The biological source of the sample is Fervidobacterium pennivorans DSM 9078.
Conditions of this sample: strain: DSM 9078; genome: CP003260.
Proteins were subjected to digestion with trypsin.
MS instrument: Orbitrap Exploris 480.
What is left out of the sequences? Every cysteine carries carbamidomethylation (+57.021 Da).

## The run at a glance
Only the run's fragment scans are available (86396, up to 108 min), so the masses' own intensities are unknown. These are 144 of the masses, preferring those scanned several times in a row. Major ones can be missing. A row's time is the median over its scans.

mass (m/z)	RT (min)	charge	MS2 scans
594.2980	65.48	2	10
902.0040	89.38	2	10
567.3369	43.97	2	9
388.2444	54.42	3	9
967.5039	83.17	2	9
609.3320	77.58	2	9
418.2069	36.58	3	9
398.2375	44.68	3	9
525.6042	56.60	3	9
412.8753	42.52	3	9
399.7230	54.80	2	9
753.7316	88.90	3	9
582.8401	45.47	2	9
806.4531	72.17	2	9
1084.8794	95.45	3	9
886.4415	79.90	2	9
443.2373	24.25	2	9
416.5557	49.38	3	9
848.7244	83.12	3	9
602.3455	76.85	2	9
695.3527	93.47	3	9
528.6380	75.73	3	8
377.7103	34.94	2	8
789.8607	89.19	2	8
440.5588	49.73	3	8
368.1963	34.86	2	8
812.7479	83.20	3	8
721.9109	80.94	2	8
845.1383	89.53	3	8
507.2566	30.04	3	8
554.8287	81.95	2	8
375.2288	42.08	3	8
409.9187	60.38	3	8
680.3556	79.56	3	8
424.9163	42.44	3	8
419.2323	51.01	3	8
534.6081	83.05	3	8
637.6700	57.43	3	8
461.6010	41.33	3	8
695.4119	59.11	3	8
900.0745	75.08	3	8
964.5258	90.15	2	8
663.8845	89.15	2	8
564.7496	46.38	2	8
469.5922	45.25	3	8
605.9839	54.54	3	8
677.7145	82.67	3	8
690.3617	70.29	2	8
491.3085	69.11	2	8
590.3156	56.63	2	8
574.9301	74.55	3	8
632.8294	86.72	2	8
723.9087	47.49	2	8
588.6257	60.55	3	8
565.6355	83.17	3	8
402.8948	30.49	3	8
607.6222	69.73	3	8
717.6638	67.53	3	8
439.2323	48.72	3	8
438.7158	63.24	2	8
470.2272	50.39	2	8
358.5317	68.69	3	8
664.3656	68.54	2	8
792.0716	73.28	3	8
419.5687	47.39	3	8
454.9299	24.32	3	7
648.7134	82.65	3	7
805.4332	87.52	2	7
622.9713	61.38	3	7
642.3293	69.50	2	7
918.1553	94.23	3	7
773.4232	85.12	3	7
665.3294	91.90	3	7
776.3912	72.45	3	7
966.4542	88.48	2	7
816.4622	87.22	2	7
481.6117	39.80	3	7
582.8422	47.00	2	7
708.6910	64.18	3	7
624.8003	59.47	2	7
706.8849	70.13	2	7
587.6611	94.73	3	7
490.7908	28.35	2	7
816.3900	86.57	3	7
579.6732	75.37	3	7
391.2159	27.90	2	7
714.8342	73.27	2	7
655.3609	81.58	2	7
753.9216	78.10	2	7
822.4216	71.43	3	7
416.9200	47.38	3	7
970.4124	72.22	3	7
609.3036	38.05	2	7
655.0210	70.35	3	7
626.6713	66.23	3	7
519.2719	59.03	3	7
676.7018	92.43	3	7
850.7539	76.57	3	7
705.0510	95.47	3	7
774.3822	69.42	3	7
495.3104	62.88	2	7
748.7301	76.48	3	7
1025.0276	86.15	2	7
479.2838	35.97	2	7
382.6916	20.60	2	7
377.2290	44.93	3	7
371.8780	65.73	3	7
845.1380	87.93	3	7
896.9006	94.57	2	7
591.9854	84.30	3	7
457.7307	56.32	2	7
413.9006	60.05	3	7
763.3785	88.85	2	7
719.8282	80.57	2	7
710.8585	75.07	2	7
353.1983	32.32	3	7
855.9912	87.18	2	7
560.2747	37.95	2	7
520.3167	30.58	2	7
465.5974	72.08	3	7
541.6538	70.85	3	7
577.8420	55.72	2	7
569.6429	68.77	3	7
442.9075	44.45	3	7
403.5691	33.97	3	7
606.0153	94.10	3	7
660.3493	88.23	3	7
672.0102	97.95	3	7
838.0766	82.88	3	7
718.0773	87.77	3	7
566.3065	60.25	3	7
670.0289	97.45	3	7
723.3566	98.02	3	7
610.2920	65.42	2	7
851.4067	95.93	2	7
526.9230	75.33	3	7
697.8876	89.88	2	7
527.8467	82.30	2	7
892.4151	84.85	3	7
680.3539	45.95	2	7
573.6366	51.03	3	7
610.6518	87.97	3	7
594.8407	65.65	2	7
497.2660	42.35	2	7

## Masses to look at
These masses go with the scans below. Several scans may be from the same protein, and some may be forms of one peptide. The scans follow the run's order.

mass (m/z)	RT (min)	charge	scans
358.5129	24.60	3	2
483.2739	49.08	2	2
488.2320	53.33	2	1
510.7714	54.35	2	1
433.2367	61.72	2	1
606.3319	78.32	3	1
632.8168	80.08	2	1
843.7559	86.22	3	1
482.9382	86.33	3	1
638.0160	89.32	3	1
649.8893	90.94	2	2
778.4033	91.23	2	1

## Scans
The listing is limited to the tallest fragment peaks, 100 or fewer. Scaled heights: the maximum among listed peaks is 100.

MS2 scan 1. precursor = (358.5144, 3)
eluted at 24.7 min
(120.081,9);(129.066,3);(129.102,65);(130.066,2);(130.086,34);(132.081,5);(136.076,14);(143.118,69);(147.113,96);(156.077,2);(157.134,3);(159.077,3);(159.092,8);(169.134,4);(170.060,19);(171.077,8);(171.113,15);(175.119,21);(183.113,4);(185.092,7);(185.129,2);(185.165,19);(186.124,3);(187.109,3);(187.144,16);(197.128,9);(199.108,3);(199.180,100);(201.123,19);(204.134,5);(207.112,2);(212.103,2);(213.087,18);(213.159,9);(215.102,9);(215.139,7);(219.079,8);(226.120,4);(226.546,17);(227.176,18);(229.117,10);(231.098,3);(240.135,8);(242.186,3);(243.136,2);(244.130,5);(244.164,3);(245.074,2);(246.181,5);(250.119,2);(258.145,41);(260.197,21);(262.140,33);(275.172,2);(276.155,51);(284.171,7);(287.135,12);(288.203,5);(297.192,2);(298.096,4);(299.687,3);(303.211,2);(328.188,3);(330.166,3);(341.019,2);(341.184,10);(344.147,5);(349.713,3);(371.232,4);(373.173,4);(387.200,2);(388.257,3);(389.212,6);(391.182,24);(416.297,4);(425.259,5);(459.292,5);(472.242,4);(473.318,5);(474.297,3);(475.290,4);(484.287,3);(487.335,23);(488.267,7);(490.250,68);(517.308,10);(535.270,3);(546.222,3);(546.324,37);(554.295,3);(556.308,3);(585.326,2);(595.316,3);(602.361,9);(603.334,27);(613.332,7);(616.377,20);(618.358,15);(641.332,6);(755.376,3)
Rank 1: TLDMETVHK
Match confidence: 70%
Alternative assignments: something unlisted (prob. 30%)
From: HAD-superfamily hydrolase, subfamily IIB (Ferpe_0496, H9UAU1), if the peptide is right
What each peak is:
- y_1 +K, 147.113
- y_2 +H, 284.171
- y_4 +TV, 484.287
- y_5 +E, 613.332
- b_2 +TL, 215.139
- b_3 +D, 330.166
- y_1-18, 129.102
- y_1-17, 130.086
- y_5-18, 595.316
- b_2-18, 197.128
- a_2, 187.144

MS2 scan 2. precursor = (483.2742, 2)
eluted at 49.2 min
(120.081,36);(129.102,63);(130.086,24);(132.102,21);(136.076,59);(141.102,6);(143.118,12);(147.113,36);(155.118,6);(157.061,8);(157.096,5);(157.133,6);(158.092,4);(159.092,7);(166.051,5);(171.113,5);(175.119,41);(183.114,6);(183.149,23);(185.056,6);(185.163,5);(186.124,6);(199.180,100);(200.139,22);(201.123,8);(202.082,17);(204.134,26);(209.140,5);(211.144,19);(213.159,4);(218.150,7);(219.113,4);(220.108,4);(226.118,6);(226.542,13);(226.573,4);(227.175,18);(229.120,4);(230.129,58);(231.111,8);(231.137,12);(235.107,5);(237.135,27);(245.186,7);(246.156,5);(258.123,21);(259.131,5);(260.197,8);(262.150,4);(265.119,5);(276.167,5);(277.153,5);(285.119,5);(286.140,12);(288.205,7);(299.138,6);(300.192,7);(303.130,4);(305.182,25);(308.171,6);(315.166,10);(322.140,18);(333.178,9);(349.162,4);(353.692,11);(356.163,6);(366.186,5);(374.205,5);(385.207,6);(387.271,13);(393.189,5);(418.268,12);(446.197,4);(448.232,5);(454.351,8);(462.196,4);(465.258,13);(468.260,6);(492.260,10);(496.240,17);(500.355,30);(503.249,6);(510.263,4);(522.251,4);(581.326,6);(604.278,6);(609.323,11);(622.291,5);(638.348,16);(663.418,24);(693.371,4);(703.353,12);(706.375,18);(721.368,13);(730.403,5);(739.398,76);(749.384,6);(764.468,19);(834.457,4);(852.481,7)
Rank 1: SNTYLVLR
Match confidence: 99%
Alternative assignments: none
From: UvrABC system protein C (uvrC, H9UB51)
What each peak is:
- y_1 +R, 175.119
- y_2 +L, 288.205
- y_3 +V, 387.271
- y_4 +L, 500.355
- y_5 +Y, 663.418
- y_6 +T, 764.468
- b_2 +SN, 202.082
- b_3 +T, 303.130
- y_1-17, 158.092
- b_2-17, 185.056
- b_3-18, 285.119
- imm. Y, 136.076

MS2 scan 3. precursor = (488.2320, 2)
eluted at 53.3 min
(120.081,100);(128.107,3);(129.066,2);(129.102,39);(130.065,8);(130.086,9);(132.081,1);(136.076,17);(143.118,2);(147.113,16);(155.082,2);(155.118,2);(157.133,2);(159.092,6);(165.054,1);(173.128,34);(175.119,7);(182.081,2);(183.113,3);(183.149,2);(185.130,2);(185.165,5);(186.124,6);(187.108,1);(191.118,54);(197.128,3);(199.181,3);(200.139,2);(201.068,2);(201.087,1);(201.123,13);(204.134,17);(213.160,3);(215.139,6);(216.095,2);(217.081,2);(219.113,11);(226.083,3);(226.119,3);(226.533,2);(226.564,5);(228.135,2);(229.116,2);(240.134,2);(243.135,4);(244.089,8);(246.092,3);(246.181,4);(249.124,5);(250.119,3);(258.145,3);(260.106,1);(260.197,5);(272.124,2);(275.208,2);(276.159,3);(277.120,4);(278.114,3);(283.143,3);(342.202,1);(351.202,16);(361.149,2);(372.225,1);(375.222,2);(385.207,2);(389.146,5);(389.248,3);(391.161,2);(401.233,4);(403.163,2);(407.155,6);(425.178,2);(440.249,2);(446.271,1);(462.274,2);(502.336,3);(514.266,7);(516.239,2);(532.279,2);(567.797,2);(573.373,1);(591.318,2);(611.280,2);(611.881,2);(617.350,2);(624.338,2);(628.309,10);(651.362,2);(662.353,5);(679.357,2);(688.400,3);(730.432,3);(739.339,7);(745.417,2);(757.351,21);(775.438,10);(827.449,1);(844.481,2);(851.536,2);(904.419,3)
Rank 1: AFENYFGK
Match confidence: 99%
Alternative assignments: none
From: Lipoate-protein ligase A (Ferpe_1751, H9UE61)
What each peak is:
- y_1 +K, 147.113
- y_2 +G, 204.134
- y_3 +F, 351.202
- y_4 +Y, 514.266
- y_5 +N, 628.309
- y_6 +E, 757.351
- y_7 +F, 904.419
- b_2 +AF, 219.113
- y_1-18, 129.102
- y_1-17, 130.086
- y_2-18, 186.124
- y_2-17, 187.108
- y_4-17^2+, 249.124
- y_5-17, 611.280
- y_6-18, 739.339
- a_2, 191.118
- NY-28 internal, 250.119
- FE internal, 277.120
- NY internal, 278.114
- ENY-18 internal, 389.146
- FEN internal, 391.161
- ENY internal, 407.155
- imm. F, 120.081
- imm. Y, 136.076

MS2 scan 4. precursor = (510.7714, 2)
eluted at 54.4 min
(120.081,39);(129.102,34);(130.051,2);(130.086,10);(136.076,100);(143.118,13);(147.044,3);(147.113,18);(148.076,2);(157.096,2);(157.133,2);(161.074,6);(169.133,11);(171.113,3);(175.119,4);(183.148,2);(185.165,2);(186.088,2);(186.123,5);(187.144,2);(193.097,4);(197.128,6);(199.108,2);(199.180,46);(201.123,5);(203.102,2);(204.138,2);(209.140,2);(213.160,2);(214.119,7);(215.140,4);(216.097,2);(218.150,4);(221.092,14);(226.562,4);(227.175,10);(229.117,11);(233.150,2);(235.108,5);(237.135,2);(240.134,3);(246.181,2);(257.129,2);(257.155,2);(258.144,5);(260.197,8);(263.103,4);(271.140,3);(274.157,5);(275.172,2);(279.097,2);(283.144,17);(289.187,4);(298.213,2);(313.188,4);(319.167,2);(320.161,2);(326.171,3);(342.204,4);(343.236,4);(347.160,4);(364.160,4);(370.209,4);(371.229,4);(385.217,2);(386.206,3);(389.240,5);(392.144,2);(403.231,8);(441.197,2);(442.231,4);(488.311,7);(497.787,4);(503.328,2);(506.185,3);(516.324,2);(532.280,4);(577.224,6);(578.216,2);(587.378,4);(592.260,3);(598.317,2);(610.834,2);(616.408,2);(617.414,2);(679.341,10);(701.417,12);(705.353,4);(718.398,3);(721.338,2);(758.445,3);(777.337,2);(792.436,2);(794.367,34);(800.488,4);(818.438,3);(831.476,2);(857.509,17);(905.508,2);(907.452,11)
Rank 1: LLDFENAAK
Match confidence: 99%
Alternative assignments: none
From: UvrABC system protein C (uvrC, H9UB51)
What each peak is:
- y_1 +K, 147.113
- y_2 +A, 218.150
- y_3 +A, 289.187
- y_4 +N, 403.231
- y_6 +FE, 679.341
- y_7 +D, 794.367
- y_8 +L, 907.452
- b_2 +LL, 227.175
- b_3 +D, 342.204
- y_1-18, 129.102
- y_1-17, 130.086
- y_2-17, 201.123
- y_4-18, 385.217
- y_4-17, 386.206
- y_7-17, 777.337
- a_2, 199.180
- DFE internal, 392.144
- DFEN internal, 506.185
- imm. F, 120.081

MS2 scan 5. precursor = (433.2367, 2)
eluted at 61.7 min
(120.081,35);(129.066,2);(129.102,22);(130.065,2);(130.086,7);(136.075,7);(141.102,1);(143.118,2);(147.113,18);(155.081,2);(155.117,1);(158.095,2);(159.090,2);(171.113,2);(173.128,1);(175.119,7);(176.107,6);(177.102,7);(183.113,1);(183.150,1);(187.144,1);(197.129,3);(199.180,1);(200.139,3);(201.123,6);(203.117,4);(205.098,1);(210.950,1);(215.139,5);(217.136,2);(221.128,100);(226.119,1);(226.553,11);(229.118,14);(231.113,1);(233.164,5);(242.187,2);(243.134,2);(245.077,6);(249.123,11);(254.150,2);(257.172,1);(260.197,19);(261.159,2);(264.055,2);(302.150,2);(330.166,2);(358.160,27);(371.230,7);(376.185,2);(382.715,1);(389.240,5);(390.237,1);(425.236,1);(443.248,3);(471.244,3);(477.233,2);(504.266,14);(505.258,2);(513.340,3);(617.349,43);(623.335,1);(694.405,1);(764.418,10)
Rank 1: TFLDEIK
Match confidence: 99%
Alternative assignments: none
From: UvrABC system protein C (uvrC, H9UB51)
What each peak is:
- y_1 +K, 147.113
- y_2 +I, 260.197
- y_3 +E, 389.240
- y_4 +D, 504.266
- y_5 +L, 617.349
- y_6 +F, 764.418
- y_6^2+, 382.715
- b_2 +TF, 249.123
- b_4 +LD, 477.233
- y_1-18, 129.102
- y_1-17, 130.086
- y_2-18, 242.187
- y_3-18, 371.230
- b_2-18, 231.113
- a_2, 221.128
- LD-28 internal, 201.123
- EI-28 internal, 215.139
- LD internal, 229.118
- FL-28 internal, 233.164
- EI internal, 243.134
- DE internal, 245.077
- FL internal, 261.159
- LDE internal, 358.160
- FLD internal, 376.185
- LDEI internal, 471.244
- imm. F, 120.081

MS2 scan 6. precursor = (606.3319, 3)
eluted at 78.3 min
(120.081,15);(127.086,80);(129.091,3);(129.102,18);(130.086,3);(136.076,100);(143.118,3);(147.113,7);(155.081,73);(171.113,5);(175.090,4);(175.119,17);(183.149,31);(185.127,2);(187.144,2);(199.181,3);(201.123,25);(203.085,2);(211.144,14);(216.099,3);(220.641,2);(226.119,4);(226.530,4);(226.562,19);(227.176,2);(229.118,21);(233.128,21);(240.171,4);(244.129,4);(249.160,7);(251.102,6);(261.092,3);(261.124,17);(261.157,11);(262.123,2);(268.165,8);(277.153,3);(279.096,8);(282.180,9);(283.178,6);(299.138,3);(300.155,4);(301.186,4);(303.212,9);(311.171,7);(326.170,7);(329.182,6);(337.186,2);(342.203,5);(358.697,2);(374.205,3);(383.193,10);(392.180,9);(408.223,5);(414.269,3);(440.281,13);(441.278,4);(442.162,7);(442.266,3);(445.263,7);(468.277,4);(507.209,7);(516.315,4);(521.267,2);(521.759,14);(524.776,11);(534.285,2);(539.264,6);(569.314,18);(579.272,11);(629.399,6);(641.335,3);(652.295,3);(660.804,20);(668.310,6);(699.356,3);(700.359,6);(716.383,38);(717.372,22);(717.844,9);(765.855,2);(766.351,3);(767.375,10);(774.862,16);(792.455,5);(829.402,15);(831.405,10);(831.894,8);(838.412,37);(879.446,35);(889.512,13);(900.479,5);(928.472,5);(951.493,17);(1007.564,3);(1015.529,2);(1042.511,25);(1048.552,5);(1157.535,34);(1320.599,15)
Rank 1: IRISDDEVPYLEIVR
Match confidence: 99%
Alternative assignments: none
From: UvrABC system protein C (uvrC, H9UB51)
What each peak is:
- y_1 +R, 175.119
- y_4 +EIV, 516.315
- y_5 +L, 629.399
- y_6 +Y, 792.455
- y_7 +P, 889.512
- y_7^2+, 445.263
- b_6, 700.359
- b_7 +E, 829.402
- b_8 +V, 928.472
- b_2-17^2+, 127.086
- a_8, 900.479
- EVP internal, 326.170
- EIV internal, 342.203
- PYL internal, 374.205
- imm. Y, 136.076

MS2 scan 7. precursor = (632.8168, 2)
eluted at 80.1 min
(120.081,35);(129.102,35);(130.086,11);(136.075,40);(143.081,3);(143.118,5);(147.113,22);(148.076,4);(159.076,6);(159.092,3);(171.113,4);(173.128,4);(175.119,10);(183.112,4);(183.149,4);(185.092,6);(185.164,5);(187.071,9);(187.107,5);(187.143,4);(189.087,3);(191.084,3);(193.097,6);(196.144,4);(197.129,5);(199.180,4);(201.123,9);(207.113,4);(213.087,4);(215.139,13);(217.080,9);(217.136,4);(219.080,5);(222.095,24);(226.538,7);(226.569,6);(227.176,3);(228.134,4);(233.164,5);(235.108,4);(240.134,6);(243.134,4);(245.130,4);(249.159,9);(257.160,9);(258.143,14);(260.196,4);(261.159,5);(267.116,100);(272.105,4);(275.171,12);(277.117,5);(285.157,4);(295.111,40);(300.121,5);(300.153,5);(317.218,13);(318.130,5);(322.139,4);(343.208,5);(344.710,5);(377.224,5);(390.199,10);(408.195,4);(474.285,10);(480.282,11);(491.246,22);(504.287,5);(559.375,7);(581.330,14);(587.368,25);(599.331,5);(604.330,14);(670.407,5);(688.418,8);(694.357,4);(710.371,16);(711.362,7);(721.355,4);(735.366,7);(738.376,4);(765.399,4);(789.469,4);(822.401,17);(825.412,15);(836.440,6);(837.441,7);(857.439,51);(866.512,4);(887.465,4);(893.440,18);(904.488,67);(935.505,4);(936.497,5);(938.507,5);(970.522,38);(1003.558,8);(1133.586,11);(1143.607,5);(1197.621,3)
Rank 1: MYIFETYGLK
Match confidence: 99%
Alternative assignments: none
From: Lipoate-protein ligase A (Ferpe_1751, H9UE61)
What each peak is:
- y_1 +K, 147.113
- y_2 +L, 260.196
- y_3 +G, 317.218
- y_4 +Y, 480.282
- y_5 +T, 581.330
- y_6 +E, 710.371
- y_7 +F, 857.439
- y_8 +I, 970.522
- y_9 +Y, 1133.586
- b_2 +MY, 295.111
- b_3 +I, 408.195
- y_1-18, 129.102
- y_1-17, 130.086
- a_2, 267.116
- TYG internal, 322.139
- imm. F, 120.081
- imm. Y, 136.075
Likely also present: RIFGITTDVASMITDQK, charge 3, m/z 632.67; its peaks: y_2 275.171, y_3 390.199, b_4 474.285, y_4 491.246, b_5 587.368, y_5 604.330, b_6 688.418, y_6 735.366, y_7 822.401, y_8 893.440, b_8 904.488, b_9 1003.558

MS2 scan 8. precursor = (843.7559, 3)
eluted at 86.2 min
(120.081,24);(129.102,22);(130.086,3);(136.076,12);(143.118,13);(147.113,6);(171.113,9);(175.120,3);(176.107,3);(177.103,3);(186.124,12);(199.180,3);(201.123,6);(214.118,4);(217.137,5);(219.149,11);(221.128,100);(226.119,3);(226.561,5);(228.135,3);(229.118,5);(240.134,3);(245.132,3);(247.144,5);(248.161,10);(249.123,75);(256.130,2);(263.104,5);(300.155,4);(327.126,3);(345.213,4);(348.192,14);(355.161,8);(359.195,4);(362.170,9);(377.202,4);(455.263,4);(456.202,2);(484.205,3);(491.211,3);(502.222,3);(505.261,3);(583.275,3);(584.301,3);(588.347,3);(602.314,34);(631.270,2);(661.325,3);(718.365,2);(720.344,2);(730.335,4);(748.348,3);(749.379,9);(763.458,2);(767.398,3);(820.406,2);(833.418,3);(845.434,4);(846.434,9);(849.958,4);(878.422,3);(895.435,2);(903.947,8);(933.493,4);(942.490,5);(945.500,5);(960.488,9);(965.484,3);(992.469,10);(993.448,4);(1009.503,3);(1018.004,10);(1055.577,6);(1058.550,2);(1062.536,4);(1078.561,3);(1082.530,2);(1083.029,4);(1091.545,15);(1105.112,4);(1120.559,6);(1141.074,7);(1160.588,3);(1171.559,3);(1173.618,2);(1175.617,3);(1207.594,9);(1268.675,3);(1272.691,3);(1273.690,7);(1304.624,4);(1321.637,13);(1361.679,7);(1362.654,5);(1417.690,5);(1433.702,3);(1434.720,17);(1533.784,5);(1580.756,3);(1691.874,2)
Rank 1: TFVFDLDGTVLNSKNEFPQETK
Match confidence: 99%
Alternative assignments: none
From: HAD-superfamily hydrolase, subfamily IIB (Ferpe_0496, H9UAU1)
What each peak is:
- y_1 +K, 147.113
- y_2 +T, 248.161
- y_3 +E, 377.202
- y_4 +Q, 505.261
- y_5 +P, 602.314
- y_6 +F, 749.379
- y_7 +E, 878.422
- y_8 +N, 992.469
- y_9 +K, 1120.559
- y_10 +S, 1207.594
- y_11 +N, 1321.637
- y_11^2+, 661.325
- y_12 +L, 1434.720
- y_13 +V, 1533.784
- y_13^2+, 767.398
- y_15 +GT, 1691.874
- y_15^2+, 846.434
- y_16^2+ +D, 903.947
- y_17^2+ +L, 960.488
- y_18^2+ +D, 1018.004
- y_19^2+ +F, 1091.545
- y_20^2+ +V, 1141.074
- b_2 +TF, 249.123
- b_3 +V, 348.192
- y_1-18, 129.102
- y_1-17, 130.086
- y_3-18, 359.195
- y_5-18, 584.301
- y_11-17, 1304.624
- y_12-17, 1417.690
- y_19-18^2+, 1082.530
- y_19-17^2+, 1083.029
- a_2, 221.128
- TV internal, 201.123
- FV-28 internal, 219.149
- PQ internal, 226.119
- LN internal, 228.135
- DL internal, 229.118
- FV internal, 247.144
- FD internal, 263.104
- PQE internal, 355.161
- VFD internal, 362.170
- FDLD internal, 491.211
- imm. F, 120.081

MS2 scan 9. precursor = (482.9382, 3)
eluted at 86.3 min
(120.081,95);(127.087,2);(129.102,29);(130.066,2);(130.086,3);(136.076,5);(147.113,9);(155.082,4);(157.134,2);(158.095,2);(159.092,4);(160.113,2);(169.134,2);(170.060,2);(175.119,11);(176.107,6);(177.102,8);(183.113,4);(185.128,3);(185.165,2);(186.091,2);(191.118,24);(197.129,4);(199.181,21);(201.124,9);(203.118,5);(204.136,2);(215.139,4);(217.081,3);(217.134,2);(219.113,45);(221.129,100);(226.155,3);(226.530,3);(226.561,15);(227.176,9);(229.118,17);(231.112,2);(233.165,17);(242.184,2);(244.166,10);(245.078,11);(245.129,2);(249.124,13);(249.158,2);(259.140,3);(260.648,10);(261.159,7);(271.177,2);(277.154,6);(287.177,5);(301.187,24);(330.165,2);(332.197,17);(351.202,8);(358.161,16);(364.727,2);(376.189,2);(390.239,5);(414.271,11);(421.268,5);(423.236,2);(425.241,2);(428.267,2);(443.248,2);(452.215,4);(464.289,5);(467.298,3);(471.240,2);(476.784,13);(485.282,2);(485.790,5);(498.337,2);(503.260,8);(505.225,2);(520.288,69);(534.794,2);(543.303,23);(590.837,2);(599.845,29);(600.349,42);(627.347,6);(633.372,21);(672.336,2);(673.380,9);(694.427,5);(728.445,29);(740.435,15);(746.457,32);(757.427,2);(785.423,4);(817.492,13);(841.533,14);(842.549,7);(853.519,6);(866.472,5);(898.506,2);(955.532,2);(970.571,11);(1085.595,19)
Against scan 5, this peptide measures about 581.33 Da heavier. Recurring here: that scan's b_2 and y_1. Moved by the same mass, divided by the ion's charge: that scan's y_2 to 841.533 (y_7 here), y_3 to 970.571 (y_8 here), y_4 to 1085.595 (y_9 here), y_6^2+ to 673.380 (y_11^2+ here).
Rank 1: TFLDEIKWIGPK
Match confidence: 99%
Alternative assignments: none
From: UvrABC system protein C (uvrC, H9UB51)
What each peak is:
- y_1 +K, 147.113
- y_2 +P, 244.166
- y_3 +G, 301.187
- y_4 +I, 414.271
- y_5 +W, 600.349
- y_6 +K, 728.445
- y_6^2+, 364.727
- y_7 +I, 841.533
- y_7^2+, 421.268
- y_8 +E, 970.571
- y_8^2+, 485.790
- y_9 +D, 1085.595
- y_9^2+, 543.303
- y_10^2+ +L, 599.845
- y_11^2+ +F, 673.380
- b_2 +TF, 249.124
- y_1-18, 129.102
- y_1-17, 130.086
- y_2-18, 226.155
- y_8-18^2+, 476.784
- y_9-17^2+, 534.794
- y_10-18^2+, 590.837
- b_2-18, 231.112
- a_2, 221.129
- GP-28 internal, 127.087
- GP internal, 155.082
- LD-28 internal, 201.124
- DE-28 internal, 217.081
- LD internal, 229.118
- FL-28 internal, 233.165
- IK internal, 242.184
- DE internal, 245.078
- FL internal, 261.159
- LDE internal, 358.161
- FLD internal, 376.189
- IKW internal, 428.267
- imm. F, 120.081
- imm. W, 159.092
Likely also present: FALLPFTR, charge 2, m/z 482.78; its peaks: y_1 175.119, b_2 219.113, b_3 332.197, y_3 423.236, y_4 520.288, y_5 633.372, y_6 746.457, y_7 817.492

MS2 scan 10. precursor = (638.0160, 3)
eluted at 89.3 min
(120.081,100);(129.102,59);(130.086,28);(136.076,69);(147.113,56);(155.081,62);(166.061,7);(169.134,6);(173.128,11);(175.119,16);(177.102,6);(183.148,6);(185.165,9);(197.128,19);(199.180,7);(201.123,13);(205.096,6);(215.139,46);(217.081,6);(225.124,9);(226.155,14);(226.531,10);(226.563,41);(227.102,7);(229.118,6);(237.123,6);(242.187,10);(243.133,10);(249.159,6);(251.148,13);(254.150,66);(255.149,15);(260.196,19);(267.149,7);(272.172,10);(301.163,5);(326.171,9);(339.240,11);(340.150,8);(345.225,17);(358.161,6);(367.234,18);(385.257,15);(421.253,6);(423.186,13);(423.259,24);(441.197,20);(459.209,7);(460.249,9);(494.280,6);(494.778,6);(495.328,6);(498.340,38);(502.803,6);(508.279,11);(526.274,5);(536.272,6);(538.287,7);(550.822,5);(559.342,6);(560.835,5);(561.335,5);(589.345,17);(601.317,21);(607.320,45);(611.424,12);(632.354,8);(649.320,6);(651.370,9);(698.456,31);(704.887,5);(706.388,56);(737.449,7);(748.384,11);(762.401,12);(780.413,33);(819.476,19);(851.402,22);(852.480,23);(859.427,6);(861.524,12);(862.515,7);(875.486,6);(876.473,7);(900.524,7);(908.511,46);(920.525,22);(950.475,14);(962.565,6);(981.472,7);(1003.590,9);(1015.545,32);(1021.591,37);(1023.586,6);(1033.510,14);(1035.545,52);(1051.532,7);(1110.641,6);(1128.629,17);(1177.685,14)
Rank 1: AVLHWDEVTYSIIIPR
Match confidence: 99%
Alternative assignments: none
From: Lipoate-protein ligase A (Ferpe_1751, H9UE61)
What each peak is:
- y_1 +R, 175.119
- y_2 +P, 272.172
- y_3 +I, 385.257
- y_4 +I, 498.340
- y_5 +I, 611.424
- y_6 +S, 698.456
- y_7 +Y, 861.524
- y_8 +T, 962.565
- b_4, 421.253
- b_7 +WDE, 851.402
- b_8 +V, 950.475
- b_9 +T, 1051.532
- y_2-17, 255.149
- b_9-18, 1033.510
- imm. Y, 136.076

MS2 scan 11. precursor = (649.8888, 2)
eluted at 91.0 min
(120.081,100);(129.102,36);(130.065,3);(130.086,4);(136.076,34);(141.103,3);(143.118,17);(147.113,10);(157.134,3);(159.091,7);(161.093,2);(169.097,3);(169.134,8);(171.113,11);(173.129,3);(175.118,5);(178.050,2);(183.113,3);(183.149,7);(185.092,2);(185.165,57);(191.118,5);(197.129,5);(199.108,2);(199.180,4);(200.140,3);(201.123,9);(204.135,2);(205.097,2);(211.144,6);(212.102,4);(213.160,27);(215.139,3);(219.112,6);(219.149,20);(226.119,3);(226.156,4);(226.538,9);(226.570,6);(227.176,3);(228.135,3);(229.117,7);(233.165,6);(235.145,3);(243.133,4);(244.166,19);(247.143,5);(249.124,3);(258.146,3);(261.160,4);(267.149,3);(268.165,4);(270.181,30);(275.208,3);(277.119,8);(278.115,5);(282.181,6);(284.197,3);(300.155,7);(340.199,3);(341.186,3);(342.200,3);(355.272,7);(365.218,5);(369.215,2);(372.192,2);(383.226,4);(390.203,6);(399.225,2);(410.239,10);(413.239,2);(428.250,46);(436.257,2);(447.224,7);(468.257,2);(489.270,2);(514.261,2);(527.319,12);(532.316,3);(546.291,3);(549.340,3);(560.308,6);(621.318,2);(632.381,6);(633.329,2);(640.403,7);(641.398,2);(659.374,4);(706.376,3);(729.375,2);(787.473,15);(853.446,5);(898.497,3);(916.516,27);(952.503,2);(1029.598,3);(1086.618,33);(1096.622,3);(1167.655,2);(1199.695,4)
Rank 1: VLGIEFIVPSPK
Match confidence: 99%
Alternative assignments: none
From: UvrABC system protein C (uvrC, H9UB51)
What each peak is:
- y_1 +K, 147.113
- y_2 +P, 244.166
- y_4 +PS, 428.250
- y_5 +V, 527.319
- y_6 +I, 640.403
- y_7 +F, 787.473
- y_8 +E, 916.516
- y_9 +I, 1029.598
- y_10 +G, 1086.618
- y_11 +L, 1199.695
- b_2 +VL, 213.160
- b_3 +G, 270.181
- b_6 +IEF, 659.374
- y_1-18, 129.102
- y_1-17, 130.086
- y_2-18, 226.156
- y_4-18, 410.239
- y_8-18, 898.497
- a_2, 185.165
- LG-28 internal, 143.118
- VP-28 internal, 169.134
- LG internal, 171.113
- PS internal, 185.092
- VP internal, 197.129
- IE-28 internal, 215.139
- FI-28 internal, 233.165
- IE internal, 243.133
- EF-28 internal, 249.124
- FI internal, 261.160
- EF internal, 277.119
- LGI internal, 284.197
- GIE internal, 300.155
- IEF-18 internal, 372.192
- IEF internal, 390.203
- LGIE internal, 413.239
- GIEF internal, 447.224
- EFIV internal, 489.270
- imm. F, 120.081

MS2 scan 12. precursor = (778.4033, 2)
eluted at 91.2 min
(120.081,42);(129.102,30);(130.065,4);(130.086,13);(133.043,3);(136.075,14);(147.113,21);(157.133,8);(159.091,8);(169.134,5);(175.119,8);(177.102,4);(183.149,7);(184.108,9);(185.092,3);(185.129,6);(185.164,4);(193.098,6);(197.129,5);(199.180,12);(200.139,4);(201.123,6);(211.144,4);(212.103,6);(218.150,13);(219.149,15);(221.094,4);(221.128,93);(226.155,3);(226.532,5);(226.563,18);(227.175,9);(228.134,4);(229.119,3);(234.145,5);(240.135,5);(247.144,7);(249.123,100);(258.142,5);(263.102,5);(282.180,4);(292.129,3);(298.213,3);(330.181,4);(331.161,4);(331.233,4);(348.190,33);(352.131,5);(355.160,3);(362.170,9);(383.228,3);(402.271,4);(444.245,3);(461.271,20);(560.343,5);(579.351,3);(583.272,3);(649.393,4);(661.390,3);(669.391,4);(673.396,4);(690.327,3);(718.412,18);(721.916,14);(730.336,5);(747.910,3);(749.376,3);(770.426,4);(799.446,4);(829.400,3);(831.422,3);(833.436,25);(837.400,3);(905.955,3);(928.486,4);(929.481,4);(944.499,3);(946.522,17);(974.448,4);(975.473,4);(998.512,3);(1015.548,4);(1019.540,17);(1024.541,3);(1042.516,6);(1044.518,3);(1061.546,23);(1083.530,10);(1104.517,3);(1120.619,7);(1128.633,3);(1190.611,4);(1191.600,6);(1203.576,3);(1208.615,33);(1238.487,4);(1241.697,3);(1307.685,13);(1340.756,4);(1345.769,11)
Against scan 8, this peptide measures about 973.45 Da lighter. The peaks in common include scan 8's b_2, b_3 and y_1. Moved by the same mass: scan 8's y_10 to 234.145 (y_2 here), y_12 to 461.271 (y_4 here), y_13 to 560.343 (y_5 here), y_15 to 718.412 (y_7 here).
Rank 1: TFVFDLDGTVLNSK
Match confidence: 99%
Alternative assignments: none
From: HAD-superfamily hydrolase, subfamily IIB (Ferpe_0496, H9UAU1)
What each peak is:
- y_1 +K, 147.113
- y_2 +S, 234.145
- y_4 +LN, 461.271
- y_5 +V, 560.343
- y_6 +T, 661.390
- y_7 +G, 718.412
- y_8 +D, 833.436
- y_9 +L, 946.522
- y_10 +D, 1061.546
- y_12 +VF, 1307.685
- b_2 +TF, 249.123
- b_3 +V, 348.190
- b_11, 1208.615
- y_1-18, 129.102
- y_1-17, 130.086
- y_3-17, 331.161
- y_4-17, 444.245
- y_10-17, 1044.518
- y_11-17, 1191.600
- b_3-18, 330.181
- b_11-18, 1190.611
- a_2, 221.128
- LN-28 internal, 200.139
- TV internal, 201.123
- FV-28 internal, 219.149
- LN internal, 228.134
- DL internal, 229.119
- FV internal, 247.144
- FD internal, 263.102
- VFD internal, 362.170
- imm. F, 120.081

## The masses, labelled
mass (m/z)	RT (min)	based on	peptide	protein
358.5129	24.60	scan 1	TLDMETVHK (uncertain)	HAD-superfamily hydrolase, subfamily IIB (H9UAU1), if the peptide is right
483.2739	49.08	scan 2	SNTYLVLR	uvrC
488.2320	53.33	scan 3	AFENYFGK	Lipoate-protein ligase A (H9UE61)
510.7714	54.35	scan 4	LLDFENAAK	uvrC
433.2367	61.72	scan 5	TFLDEIK	uvrC
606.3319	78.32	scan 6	IRISDDEVPYLEIVR	uvrC
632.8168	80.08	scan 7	MYIFETYGLK	Lipoate-protein ligase A (H9UE61)
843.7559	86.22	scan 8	TFVFDLDGTVLNSKNEFPQETK	HAD-superfamily hydrolase, subfamily IIB (H9UAU1)
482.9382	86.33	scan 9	TFLDEIKWIGPK	uvrC
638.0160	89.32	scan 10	AVLHWDEVTYSIIIPR	Lipoate-protein ligase A (H9UE61)
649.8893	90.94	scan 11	VLGIEFIVPSPK	uvrC
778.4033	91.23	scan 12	TFVFDLDGTVLNSK	HAD-superfamily hydrolase, subfamily IIB (H9UAU1)

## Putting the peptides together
- Scans 2, 4, 5, 6, 9 and 11: 6 peptides of UvrABC system protein C (uvrC, H9UB51). These scans cover residues 98-112, 210-218, 250-257, 309-320 and 507-518 of its 563 residues.
- Scans 3, 7 and 10: 3 peptides of Lipoate-protein ligase A (Ferpe_1751, H9UE61). These scans cover residues 1-10, 75-90 and 212-219 of its 253 residues.
- Scans 8 and 12: 2 peptides of HAD-superfamily hydrolase, subfamily IIB (Ferpe_0496, H9UAU1). These scans cover residues 12-33 of its 281 residues. Scan 1 may belong here too.